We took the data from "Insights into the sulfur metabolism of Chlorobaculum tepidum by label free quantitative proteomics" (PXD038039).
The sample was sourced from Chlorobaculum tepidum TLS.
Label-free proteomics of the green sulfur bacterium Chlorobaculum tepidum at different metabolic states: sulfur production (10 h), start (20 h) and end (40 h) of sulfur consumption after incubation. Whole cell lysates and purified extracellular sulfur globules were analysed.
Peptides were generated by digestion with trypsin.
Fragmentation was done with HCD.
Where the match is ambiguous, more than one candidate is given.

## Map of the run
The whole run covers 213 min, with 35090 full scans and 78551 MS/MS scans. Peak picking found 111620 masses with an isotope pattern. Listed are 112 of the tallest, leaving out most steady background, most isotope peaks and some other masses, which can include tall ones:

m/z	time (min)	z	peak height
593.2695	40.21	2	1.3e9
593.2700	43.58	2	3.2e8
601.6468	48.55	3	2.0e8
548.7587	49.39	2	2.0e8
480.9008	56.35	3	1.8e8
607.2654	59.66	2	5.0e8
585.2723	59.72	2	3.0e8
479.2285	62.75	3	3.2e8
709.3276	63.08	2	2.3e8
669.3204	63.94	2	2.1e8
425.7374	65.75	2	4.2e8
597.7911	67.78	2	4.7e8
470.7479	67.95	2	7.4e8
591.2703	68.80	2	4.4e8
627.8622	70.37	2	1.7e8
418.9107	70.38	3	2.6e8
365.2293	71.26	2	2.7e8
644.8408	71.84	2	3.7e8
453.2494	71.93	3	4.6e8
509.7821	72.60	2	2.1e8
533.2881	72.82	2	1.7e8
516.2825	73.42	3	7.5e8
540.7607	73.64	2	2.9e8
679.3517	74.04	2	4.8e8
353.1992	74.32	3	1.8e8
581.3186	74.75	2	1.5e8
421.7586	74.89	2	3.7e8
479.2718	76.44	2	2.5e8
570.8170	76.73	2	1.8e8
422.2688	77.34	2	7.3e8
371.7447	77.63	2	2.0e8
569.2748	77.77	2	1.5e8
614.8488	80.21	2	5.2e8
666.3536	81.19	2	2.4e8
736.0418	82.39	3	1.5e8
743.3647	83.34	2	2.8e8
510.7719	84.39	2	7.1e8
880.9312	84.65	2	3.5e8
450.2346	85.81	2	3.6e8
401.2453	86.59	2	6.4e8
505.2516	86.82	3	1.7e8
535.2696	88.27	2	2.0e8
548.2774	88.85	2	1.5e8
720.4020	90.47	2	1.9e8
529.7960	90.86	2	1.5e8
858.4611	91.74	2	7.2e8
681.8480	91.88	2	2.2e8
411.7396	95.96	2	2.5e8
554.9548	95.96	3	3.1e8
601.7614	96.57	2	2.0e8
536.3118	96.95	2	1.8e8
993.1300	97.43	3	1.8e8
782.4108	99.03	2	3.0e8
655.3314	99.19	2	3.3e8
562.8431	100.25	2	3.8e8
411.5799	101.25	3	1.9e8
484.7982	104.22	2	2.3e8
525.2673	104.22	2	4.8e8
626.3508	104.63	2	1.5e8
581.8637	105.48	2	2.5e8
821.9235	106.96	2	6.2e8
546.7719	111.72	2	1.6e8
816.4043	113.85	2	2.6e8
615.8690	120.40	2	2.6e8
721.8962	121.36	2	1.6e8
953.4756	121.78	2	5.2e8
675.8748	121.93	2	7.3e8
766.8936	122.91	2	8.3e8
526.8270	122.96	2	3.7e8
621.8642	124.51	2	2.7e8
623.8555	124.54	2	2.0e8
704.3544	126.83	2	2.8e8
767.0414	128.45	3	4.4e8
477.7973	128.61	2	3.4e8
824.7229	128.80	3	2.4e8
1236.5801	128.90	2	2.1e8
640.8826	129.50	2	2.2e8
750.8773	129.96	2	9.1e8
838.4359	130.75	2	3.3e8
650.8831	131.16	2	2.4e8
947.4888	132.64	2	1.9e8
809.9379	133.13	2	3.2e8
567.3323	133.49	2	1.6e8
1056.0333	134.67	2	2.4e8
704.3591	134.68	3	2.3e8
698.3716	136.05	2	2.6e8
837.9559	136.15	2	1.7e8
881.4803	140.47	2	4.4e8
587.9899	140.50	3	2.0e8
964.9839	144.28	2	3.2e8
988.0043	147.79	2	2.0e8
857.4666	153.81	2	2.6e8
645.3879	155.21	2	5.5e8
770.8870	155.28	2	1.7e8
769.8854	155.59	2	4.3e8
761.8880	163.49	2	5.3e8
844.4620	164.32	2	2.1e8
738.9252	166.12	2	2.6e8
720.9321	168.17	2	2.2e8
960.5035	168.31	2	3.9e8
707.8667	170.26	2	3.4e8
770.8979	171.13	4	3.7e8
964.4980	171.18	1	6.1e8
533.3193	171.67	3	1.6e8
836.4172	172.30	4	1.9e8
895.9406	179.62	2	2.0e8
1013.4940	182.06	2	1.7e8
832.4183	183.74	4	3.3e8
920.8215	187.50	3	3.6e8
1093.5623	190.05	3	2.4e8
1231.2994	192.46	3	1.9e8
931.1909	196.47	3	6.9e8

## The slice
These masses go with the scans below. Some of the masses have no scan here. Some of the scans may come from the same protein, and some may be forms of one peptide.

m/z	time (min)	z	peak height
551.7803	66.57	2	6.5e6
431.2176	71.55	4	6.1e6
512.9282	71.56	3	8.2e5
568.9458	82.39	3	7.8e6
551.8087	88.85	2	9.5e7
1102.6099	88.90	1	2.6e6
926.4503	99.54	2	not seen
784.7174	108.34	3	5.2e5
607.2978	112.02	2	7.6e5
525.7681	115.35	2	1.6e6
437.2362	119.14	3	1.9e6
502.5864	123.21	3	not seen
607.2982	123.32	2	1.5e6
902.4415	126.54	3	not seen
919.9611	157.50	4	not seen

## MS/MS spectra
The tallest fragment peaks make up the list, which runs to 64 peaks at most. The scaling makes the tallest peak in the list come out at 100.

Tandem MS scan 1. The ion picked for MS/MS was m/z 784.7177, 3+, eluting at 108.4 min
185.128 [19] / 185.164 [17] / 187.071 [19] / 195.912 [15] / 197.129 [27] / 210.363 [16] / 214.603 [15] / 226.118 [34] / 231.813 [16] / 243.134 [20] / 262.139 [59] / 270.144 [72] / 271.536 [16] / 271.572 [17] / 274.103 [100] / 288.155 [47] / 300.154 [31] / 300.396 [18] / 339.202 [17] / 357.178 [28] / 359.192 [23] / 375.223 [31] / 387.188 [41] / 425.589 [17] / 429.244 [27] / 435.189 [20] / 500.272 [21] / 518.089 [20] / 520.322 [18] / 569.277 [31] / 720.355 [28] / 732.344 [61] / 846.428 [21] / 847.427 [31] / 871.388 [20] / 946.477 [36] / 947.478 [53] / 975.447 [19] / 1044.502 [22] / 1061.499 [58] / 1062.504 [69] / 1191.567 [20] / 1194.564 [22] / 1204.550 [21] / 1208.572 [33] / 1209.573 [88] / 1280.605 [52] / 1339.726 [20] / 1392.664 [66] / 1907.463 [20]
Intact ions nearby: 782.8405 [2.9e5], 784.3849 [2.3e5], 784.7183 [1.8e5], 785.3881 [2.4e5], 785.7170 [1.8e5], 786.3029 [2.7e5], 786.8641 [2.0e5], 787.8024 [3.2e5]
Peaks accounted for:
262.139	y2
375.223	y3
1194.564	y10
1392.664	y12
274.103	b3
387.188	b4
500.272	b5
947.478	y8-H2O
1062.504	y9-NH3
359.192	a4
300.154	int GEL
357.178	int NEL
Candidate: SGELLMSNKPTDNANELYIDK - good

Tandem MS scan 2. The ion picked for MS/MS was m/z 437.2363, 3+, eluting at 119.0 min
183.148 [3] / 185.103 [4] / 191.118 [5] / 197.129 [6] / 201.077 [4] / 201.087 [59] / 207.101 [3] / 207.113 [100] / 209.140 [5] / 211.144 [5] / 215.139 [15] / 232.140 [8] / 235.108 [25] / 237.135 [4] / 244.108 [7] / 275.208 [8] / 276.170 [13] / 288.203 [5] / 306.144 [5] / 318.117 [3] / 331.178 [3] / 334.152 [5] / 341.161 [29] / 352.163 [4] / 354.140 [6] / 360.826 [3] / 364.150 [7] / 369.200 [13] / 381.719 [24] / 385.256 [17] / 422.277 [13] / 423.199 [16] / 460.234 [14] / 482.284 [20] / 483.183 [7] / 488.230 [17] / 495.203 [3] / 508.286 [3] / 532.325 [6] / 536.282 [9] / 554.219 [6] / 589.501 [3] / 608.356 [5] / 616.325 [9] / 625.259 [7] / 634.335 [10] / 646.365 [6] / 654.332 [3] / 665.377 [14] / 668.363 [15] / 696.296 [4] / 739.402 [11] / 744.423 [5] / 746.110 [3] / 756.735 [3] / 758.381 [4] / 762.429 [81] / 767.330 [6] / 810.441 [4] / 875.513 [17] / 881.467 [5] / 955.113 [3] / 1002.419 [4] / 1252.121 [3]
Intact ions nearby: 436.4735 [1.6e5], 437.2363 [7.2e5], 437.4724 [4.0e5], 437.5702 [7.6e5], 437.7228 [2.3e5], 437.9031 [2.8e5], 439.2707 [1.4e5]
Peaks accounted for:
275.208	y2
422.277	y3
608.356	y4
665.377	y5
762.429	y6
381.719	y6²⁺
875.513	y7
235.108	b2
306.144	b3
207.113	a2
341.161	int PGW
364.150	int YAE
488.230	int PGWF
616.325	int PGWFK
Candidate: AYAELPGWFKK - firm
Likely also present: HVDALENFPLR (3+), giving b2 237.135, y2 288.203, b3 352.163, y3 385.256, b4 423.199, y4 532.325, b5 536.282, y5 646.365

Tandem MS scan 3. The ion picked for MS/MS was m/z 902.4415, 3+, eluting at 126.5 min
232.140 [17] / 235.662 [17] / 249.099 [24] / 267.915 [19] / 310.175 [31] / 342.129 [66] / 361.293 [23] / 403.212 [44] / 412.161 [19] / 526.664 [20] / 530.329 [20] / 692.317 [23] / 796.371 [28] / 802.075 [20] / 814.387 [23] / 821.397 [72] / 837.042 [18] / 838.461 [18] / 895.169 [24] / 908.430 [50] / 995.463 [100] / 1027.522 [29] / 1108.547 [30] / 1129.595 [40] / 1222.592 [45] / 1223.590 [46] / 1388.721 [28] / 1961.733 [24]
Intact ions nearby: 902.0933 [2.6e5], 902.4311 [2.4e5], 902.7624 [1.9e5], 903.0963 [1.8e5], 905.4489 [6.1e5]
Peaks accounted for: none
Candidate: unidentified
Seems to contain ions of: QHYINASPEDVEVNLSSPTGYPMR (3+), giving y3 403.212, b7 814.387, y7 821.397, y8 908.430, y9 995.463, y10 1108.547, y11 1222.592

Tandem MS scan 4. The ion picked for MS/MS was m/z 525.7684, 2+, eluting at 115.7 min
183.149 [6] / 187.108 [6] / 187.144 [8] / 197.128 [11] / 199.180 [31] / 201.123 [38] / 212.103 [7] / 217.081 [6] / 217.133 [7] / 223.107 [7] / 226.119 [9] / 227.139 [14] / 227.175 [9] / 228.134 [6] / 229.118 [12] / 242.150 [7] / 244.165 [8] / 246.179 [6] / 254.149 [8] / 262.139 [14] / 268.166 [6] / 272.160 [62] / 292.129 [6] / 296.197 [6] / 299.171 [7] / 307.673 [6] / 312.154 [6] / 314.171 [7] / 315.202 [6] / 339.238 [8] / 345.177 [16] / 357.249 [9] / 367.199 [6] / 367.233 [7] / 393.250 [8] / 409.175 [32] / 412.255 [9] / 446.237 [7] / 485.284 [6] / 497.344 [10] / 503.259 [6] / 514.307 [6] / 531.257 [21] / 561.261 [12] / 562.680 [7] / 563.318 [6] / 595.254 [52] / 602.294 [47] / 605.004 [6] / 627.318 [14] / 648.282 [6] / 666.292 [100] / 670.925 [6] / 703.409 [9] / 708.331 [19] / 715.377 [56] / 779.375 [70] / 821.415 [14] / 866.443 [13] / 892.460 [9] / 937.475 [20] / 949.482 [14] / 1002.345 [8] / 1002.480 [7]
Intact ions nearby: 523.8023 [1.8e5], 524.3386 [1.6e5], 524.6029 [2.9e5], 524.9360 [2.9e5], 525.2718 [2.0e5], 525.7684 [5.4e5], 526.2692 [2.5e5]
Peaks accounted for:
262.139	y2
409.175	y3
595.254	y4
666.292	y5
779.375	y6
892.460	y7
949.482	y8
272.160	b3
345.177	y3-CH4SO
531.257	y4-CH4SO
602.294	y5-CH4SO
648.282	y5-H2O
715.377	y6-CH4SO
254.149	b3-H2O
367.233	b4-H2O
244.165	a3
Candidate: TGLLAWM(ox)DK - firm

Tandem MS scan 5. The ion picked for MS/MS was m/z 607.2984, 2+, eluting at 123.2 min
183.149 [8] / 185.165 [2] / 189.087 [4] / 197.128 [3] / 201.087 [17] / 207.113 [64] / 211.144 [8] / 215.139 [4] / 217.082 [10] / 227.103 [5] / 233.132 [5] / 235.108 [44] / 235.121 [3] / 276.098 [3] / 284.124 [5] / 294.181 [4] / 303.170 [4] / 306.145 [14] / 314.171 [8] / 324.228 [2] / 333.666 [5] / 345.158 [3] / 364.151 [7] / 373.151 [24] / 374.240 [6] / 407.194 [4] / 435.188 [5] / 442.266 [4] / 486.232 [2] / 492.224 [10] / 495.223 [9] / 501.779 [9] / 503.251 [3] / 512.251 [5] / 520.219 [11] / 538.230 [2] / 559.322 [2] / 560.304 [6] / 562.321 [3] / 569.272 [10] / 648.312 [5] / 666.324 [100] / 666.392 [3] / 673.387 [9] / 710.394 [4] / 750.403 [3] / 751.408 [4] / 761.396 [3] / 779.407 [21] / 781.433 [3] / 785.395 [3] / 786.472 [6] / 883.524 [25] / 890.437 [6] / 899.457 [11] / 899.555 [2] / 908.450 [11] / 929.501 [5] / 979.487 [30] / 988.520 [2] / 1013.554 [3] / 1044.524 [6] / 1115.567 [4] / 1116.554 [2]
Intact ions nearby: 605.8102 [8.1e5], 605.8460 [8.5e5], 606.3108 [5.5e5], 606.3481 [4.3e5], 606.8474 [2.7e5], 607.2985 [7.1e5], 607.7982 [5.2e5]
Relative to scan 2, this peptide measures about 96.10 Da lighter. The peaks in common include scan 2's b2 and b3. Shifted by that mass, divided by the ion's charge: that scan's y4 to 512.251 (y3 here), y5 to 569.272 (y4 here), y6 to 666.324 (y5 here), y6²⁺ to 333.666 (y5²⁺ here), y7 to 779.407 (y6 here).
Peaks accounted for:
294.181	y2
512.251	y3
569.272	y4
666.324	y5
333.666	y5²⁺
779.407	y6
908.450	y7
979.487	y8
235.108	b2
306.145	b3
435.188	b4
495.223	y3-NH3
890.437	y7-H2O
207.113	a2
407.194	a4
183.149	int LP-CO
201.087	int AE
211.144	int LP
276.098	int GW(diox)
314.171	int AEL
364.151	int YAE
373.151	int PGW(diox)
486.232	int LPGW(diox)
520.219	int PGW(diox)F
Candidate: AYAELPGW(diox)FK - good

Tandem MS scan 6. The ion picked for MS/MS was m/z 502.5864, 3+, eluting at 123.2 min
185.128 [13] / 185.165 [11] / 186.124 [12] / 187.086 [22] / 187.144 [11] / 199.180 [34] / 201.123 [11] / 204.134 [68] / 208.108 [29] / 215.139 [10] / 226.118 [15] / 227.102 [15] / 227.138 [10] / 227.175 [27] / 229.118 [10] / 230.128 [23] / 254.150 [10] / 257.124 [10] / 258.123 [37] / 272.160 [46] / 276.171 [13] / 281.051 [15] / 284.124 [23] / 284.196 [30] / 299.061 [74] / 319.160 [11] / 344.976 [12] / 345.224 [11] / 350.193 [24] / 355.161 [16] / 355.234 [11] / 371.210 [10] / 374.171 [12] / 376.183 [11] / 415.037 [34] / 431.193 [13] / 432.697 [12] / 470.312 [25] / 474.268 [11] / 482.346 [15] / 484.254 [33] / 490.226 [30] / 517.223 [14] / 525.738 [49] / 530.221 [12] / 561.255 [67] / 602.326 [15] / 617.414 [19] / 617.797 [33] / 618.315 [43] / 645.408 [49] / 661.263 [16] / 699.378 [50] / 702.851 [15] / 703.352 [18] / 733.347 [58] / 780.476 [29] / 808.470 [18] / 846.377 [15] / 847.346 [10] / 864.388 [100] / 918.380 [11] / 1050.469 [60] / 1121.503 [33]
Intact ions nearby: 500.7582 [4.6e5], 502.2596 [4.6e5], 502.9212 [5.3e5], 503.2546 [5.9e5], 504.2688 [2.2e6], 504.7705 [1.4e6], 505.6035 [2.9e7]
Compared with scan 4, the neutral mass is about 455.22 Da heavier. Recurring here: that scan's b3. Shifted by that mass: scan 4's y3 to 864.388 (y8 here), y4 to 1050.469 (y9 here), y5 to 1121.503 (y10 here).
Peaks accounted for:
204.134	y2
319.160	y3
376.183	y4
490.226	y5
618.315	y6
733.347	y7
864.388	y8
432.697	y8²⁺
1050.469	y9
525.738	y9²⁺
1121.503	y10
561.255	y10²⁺
617.797	y11²⁺
702.851	y13²⁺
272.160	b3
186.124	y2-H2O
846.377	y8-H2O
517.223	y9-NH3²⁺
254.150	b3-H2O
185.128	int LA
199.180	int LL-CO
227.175	int LL
230.128	int AW-CO
258.123	int AW
284.196	int GLL
355.234	int GLLA
371.210	int LAW
703.352	y13²⁺ M+1
Candidate: TGLLAWMDKNGDGK - firm

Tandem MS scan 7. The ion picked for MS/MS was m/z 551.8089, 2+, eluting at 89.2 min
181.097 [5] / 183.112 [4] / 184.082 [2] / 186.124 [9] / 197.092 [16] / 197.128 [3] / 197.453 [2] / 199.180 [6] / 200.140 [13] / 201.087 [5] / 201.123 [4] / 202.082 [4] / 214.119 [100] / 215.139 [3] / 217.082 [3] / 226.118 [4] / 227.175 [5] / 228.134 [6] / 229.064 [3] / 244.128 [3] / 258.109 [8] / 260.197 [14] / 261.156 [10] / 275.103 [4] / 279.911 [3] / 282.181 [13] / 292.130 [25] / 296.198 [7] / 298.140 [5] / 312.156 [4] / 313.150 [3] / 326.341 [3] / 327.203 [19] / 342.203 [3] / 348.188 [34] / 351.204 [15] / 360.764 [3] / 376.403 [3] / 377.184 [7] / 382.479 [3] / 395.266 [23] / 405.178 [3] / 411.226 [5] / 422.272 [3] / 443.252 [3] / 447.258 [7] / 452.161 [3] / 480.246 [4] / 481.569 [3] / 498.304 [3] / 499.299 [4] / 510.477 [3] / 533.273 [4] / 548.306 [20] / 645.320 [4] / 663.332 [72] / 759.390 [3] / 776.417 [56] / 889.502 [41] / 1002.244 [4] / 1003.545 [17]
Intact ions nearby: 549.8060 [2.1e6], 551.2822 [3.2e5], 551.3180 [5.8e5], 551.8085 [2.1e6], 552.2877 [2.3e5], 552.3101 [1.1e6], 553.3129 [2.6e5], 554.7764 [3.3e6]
Peaks accounted for:
261.156	y2
348.188	y3
447.258	y4
548.306	y5
663.332	y6
776.417	y7
889.502	y8
1003.545	y9
214.119	b2
327.203	b3
244.128	y2-NH3
645.320	y6-H2O
759.390	y7-NH3
197.092	b2-NH3
186.124	a2
183.112	int TV-H2O
199.180	int LI-CO
200.140	int NL-CO
201.123	int TV
202.082	int SN
217.082	int DT
227.175	int LI
228.134	int NL
342.203	int LID
443.252	int LIDT
Candidate: VNLIDTVSNK - firm

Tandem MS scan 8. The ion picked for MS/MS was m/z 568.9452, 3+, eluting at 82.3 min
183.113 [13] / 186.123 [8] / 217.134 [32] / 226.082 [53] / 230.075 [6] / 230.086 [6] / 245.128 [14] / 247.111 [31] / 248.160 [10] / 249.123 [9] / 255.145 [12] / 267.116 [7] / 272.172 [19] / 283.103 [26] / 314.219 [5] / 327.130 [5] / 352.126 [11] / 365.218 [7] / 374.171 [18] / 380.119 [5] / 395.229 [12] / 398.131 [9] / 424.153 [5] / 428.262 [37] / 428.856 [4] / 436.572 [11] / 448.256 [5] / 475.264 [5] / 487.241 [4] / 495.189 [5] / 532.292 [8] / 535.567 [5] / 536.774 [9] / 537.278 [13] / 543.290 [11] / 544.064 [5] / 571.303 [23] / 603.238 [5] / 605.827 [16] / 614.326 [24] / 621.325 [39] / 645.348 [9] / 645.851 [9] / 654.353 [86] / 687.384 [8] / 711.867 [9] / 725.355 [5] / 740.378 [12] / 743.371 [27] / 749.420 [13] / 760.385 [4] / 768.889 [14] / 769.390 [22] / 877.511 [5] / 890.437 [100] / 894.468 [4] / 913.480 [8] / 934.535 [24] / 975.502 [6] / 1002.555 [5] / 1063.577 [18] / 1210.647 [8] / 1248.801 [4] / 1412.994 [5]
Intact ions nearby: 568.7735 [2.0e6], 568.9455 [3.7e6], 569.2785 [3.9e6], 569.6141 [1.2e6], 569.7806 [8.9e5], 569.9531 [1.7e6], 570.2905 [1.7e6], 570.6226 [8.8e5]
Peaks accounted for:
248.160	y2
395.229	y3
621.325	y5
749.420	y6
877.511	y7
934.535	y8
1063.577	y9
532.292	y9²⁺
1210.647	y10
605.827	y10²⁺
654.353	y11²⁺
711.867	y12²⁺
740.378	y13²⁺
768.889	y14²⁺
226.082	b3
283.103	b4
398.131	b5
495.189	b6
645.348	y11-H2O²⁺
380.119	b5-H2O
186.123	int GK
217.134	int PF-CO
230.075	int GGD
245.128	int PF
249.123	int FT
314.219	int GKK
327.130	int GGDP
374.171	int PFE
687.384	int PFEGKK
645.851	y11-H2O²⁺ M+1
769.390	y14²⁺ M+1
Candidate: AN(-nh3)GGDPFEGKKPEFTK - fair

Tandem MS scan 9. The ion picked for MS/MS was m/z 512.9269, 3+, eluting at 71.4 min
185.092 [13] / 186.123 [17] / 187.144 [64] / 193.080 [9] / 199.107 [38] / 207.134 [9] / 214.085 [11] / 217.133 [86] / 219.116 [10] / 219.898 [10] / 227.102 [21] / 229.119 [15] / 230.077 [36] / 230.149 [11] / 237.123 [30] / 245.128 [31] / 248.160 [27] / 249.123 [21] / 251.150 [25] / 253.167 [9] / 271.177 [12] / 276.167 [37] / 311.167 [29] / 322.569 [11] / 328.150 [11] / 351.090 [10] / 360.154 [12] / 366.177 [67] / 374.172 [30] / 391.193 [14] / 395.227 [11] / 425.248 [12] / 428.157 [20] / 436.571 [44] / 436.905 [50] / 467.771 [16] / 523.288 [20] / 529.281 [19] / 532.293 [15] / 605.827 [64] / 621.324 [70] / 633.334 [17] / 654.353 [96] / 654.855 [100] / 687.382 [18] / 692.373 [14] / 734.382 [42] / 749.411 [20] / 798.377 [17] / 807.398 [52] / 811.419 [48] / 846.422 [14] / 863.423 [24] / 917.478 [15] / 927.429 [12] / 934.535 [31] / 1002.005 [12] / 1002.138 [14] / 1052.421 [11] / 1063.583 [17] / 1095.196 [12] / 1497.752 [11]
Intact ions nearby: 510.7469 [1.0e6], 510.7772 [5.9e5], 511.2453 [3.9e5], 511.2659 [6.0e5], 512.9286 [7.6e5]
Peaks accounted for:
248.160	y2
395.227	y3
621.324	y5
311.167	y5²⁺
934.535	y8
467.771	y8²⁺
1063.583	y9
532.293	y9²⁺
605.827	y10²⁺
654.353	y11²⁺
436.571	y11³⁺
230.077	b3
230.149	y2-H2O
523.288	y9-H2O²⁺
360.154	int DPF
374.172	int PFE
687.382	int PFEGKK
436.905	y11³⁺ M+1
654.855	y11²⁺ M+1
Candidate: GGDPFEGKKPEFTK - firm

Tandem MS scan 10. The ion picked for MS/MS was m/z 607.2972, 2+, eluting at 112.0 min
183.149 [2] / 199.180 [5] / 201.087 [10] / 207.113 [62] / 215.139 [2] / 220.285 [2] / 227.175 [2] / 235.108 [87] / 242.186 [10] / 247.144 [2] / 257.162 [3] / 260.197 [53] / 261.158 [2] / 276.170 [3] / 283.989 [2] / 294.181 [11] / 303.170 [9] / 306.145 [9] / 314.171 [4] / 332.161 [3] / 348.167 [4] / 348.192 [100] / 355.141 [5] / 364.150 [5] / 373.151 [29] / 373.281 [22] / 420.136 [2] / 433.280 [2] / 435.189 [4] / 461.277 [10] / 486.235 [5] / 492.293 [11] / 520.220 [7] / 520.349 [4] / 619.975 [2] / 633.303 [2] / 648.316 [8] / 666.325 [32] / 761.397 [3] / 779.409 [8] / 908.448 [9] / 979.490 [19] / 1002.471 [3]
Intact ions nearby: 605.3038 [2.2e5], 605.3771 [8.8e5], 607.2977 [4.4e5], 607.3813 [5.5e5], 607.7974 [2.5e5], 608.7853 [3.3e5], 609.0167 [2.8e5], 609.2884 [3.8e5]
Same precursor as scan 5, but 11 min earlier. Recurring here: that scan's b2, b3, b4, y2, y5, y6, y7 and y8.
Peaks accounted for:
294.181	y2
666.325	y5
779.409	y6
908.448	y7
979.490	y8
235.108	b2
306.145	b3
435.189	b4
276.170	y2-H2O
207.113	a2
201.087	int AE
314.171	int AEL
364.150	int YAE
373.151	int PGW(diox)
486.235	int LPGW(diox)
520.220	int PGW(diox)F
Candidate: AYAELPGW(diox)FK - good

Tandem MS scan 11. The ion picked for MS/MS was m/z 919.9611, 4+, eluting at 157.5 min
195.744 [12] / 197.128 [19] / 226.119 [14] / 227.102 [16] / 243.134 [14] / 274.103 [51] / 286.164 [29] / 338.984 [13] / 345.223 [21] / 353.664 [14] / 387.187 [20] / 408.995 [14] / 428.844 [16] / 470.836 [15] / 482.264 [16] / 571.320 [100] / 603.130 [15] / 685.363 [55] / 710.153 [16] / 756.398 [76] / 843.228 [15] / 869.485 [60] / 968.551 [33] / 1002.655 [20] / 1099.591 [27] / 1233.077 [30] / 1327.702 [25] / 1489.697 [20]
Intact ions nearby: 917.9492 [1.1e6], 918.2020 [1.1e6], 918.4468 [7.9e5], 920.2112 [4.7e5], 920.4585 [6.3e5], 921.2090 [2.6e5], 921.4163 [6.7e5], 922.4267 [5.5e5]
Peaks accounted for:
345.223	y3
571.320	y5
286.164	y5²⁺
685.363	y6
756.398	y7
869.485	y8
968.551	y9
1099.591	y10
1327.702	y12
274.103	b3
387.187	b4
1233.077	b22²⁺
482.264	b5-H2O
227.102	int PE
243.134	int EL
Candidate: SGELLM(ox)SNKPTDNANELYIDKDIMVLANPEIGR - good

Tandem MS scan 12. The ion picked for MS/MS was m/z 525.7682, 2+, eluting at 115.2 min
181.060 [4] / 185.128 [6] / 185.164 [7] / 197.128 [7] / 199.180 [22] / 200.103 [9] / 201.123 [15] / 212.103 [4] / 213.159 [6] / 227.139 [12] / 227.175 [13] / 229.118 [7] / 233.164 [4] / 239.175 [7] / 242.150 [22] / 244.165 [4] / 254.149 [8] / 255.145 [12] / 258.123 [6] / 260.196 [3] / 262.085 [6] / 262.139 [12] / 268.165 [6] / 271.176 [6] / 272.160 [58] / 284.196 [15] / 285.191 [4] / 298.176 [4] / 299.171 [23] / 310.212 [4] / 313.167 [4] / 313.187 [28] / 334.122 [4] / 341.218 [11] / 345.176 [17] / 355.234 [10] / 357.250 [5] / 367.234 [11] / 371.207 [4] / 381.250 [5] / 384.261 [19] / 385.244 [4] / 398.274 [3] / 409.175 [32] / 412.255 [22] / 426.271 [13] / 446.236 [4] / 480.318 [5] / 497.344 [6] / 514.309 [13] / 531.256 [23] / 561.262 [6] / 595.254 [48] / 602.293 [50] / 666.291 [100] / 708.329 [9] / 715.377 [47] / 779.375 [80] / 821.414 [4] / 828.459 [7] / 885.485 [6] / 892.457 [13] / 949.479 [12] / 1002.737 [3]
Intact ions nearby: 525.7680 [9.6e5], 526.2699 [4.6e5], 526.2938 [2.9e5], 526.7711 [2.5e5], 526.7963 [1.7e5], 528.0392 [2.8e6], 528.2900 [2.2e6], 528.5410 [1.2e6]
The same precursor as scan 4. Recurring here: that scan's b3, y2, y3, y4, y5, y6, y7 and y8.
Peaks accounted for:
262.139	y2
409.175	y3
595.254	y4
666.291	y5
779.375	y6
892.457	y7
949.479	y8
272.160	b3
385.244	b4
345.176	y3-CH4SO
531.256	y4-CH4SO
602.293	y5-CH4SO
715.377	y6-CH4SO
828.459	y7-CH4SO
885.485	y8-CH4SO
254.149	b3-H2O
367.234	b4-H2O
244.165	a3
357.250	a4
185.128	int LA
199.180	int LL-CO
227.175	int LL
258.123	int AW
284.196	int GLL
334.122	int WM(ox)
355.234	int GLLA
371.207	int LAW
Candidate: TGLLAWM(ox)DK - firm

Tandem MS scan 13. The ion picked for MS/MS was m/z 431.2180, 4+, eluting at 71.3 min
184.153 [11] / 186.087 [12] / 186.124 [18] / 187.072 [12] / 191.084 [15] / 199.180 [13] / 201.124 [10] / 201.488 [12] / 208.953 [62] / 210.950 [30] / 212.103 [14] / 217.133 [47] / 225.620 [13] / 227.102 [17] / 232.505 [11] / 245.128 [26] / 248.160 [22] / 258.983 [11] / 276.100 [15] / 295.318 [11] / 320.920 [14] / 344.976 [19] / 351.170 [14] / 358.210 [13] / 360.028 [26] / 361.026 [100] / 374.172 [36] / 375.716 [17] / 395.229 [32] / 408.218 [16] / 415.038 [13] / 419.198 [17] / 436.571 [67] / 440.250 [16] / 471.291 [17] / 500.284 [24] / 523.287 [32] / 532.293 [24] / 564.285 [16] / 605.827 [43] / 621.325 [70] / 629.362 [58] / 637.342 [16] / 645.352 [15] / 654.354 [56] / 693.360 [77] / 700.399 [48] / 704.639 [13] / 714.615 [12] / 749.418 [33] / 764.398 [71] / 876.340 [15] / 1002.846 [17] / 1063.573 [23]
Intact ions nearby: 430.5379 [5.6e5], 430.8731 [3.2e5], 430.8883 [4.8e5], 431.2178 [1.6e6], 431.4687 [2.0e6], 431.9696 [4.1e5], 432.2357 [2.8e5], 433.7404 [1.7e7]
Compared with scan 9, this peptide measures about 185.08 Da heavier. The two peak together, so the shorter may have broken off the longer in the ion source. Shared peaks include that scan's y2, y3, y5, y9, y9²⁺, y10²⁺, y11²⁺ and y11³⁺.
Peaks accounted for:
248.160	y2
395.229	y3
621.325	y5
749.418	y6
1063.573	y9
532.293	y9²⁺
605.827	y10²⁺
654.354	y11²⁺
436.571	y11³⁺
186.087	b2
523.287	y9-H2O²⁺
645.352	y11-H2O²⁺
374.172	int PFE
Candidate: ANGGDPFEGKKPEFTK - firm

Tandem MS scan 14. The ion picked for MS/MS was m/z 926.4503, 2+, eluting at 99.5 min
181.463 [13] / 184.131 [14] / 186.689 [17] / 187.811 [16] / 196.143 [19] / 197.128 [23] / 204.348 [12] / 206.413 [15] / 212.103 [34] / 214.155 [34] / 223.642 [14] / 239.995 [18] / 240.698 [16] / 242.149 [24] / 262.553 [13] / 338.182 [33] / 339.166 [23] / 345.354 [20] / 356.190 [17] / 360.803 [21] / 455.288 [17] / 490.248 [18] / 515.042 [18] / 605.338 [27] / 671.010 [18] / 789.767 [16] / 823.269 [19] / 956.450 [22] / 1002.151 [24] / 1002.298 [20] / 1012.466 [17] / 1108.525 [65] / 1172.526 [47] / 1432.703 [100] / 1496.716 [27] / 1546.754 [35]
Peaks accounted for:
956.450	y8
1172.526	y10
1496.716	y13
242.149	b2
356.190	b3
605.338	y5-CH4SO
1108.525	y10-CH4SO
1432.703	y13-CH4SO
1546.754	y14-CH4SO
338.182	b3-H2O
339.166	b3-NH3
214.155	a2
Candidate: QINPNISESAELM(ox)YAR - good

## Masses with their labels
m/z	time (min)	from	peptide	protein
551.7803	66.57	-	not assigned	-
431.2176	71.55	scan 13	ANGGDPFEGKKPEFTK	Sodium:solute symporter family protein (Q8KBI1)
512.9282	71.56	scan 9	GGDPFEGKKPEFTK	Sodium:solute symporter family protein (Q8KBI1)
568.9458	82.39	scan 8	AN(-nh3)GGDPFEGKKPEFTK (uncertain)	Sodium:solute symporter family protein (Q8KBI1), if the peptide is right
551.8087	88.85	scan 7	VNLIDTVSNK	Sodium:solute symporter family protein (Q8KBI1)
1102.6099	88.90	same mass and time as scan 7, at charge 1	VNLIDTVSNK	Sodium:solute symporter family protein (Q8KBI1)
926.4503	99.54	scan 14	QINPNISESAELM(ox)YAR	Sodium:solute symporter family protein (Q8KBI1)
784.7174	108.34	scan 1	SGELLMSNKPTDNANELYIDK	Sodium:solute symporter family protein (Q8KBI1)
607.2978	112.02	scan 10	AYAELPGW(diox)FK	Sodium:solute symporter family protein (Q8KBI1)
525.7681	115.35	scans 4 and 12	TGLLAWM(ox)DK	Sodium:solute symporter family protein (Q8KBI1)
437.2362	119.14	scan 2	AYAELPGWFKK	Sodium:solute symporter family protein (Q8KBI1)
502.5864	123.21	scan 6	TGLLAWMDKNGDGK	Sodium:solute symporter family protein (Q8KBI1)
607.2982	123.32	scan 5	AYAELPGW(diox)FK	Sodium:solute symporter family protein (Q8KBI1)
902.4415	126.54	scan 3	not assigned	-
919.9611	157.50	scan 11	SGELLM(ox)SNKPTDNANELYIDKDIMVLANPEIGR	Sodium:solute symporter family protein (Q8KBI1)

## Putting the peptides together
- Scans 1, 2, 4, 5, 6, 7, 9, 10, 11, 12, 13 and 14: 10 peptides of Sodium:solute symporter family protein (CT1806, Q8KBI1). These scans cover residues 303-323, 327-340, 348-363, 368-400 and 440-455 of its 594 residues. Scan 8 may belong here too.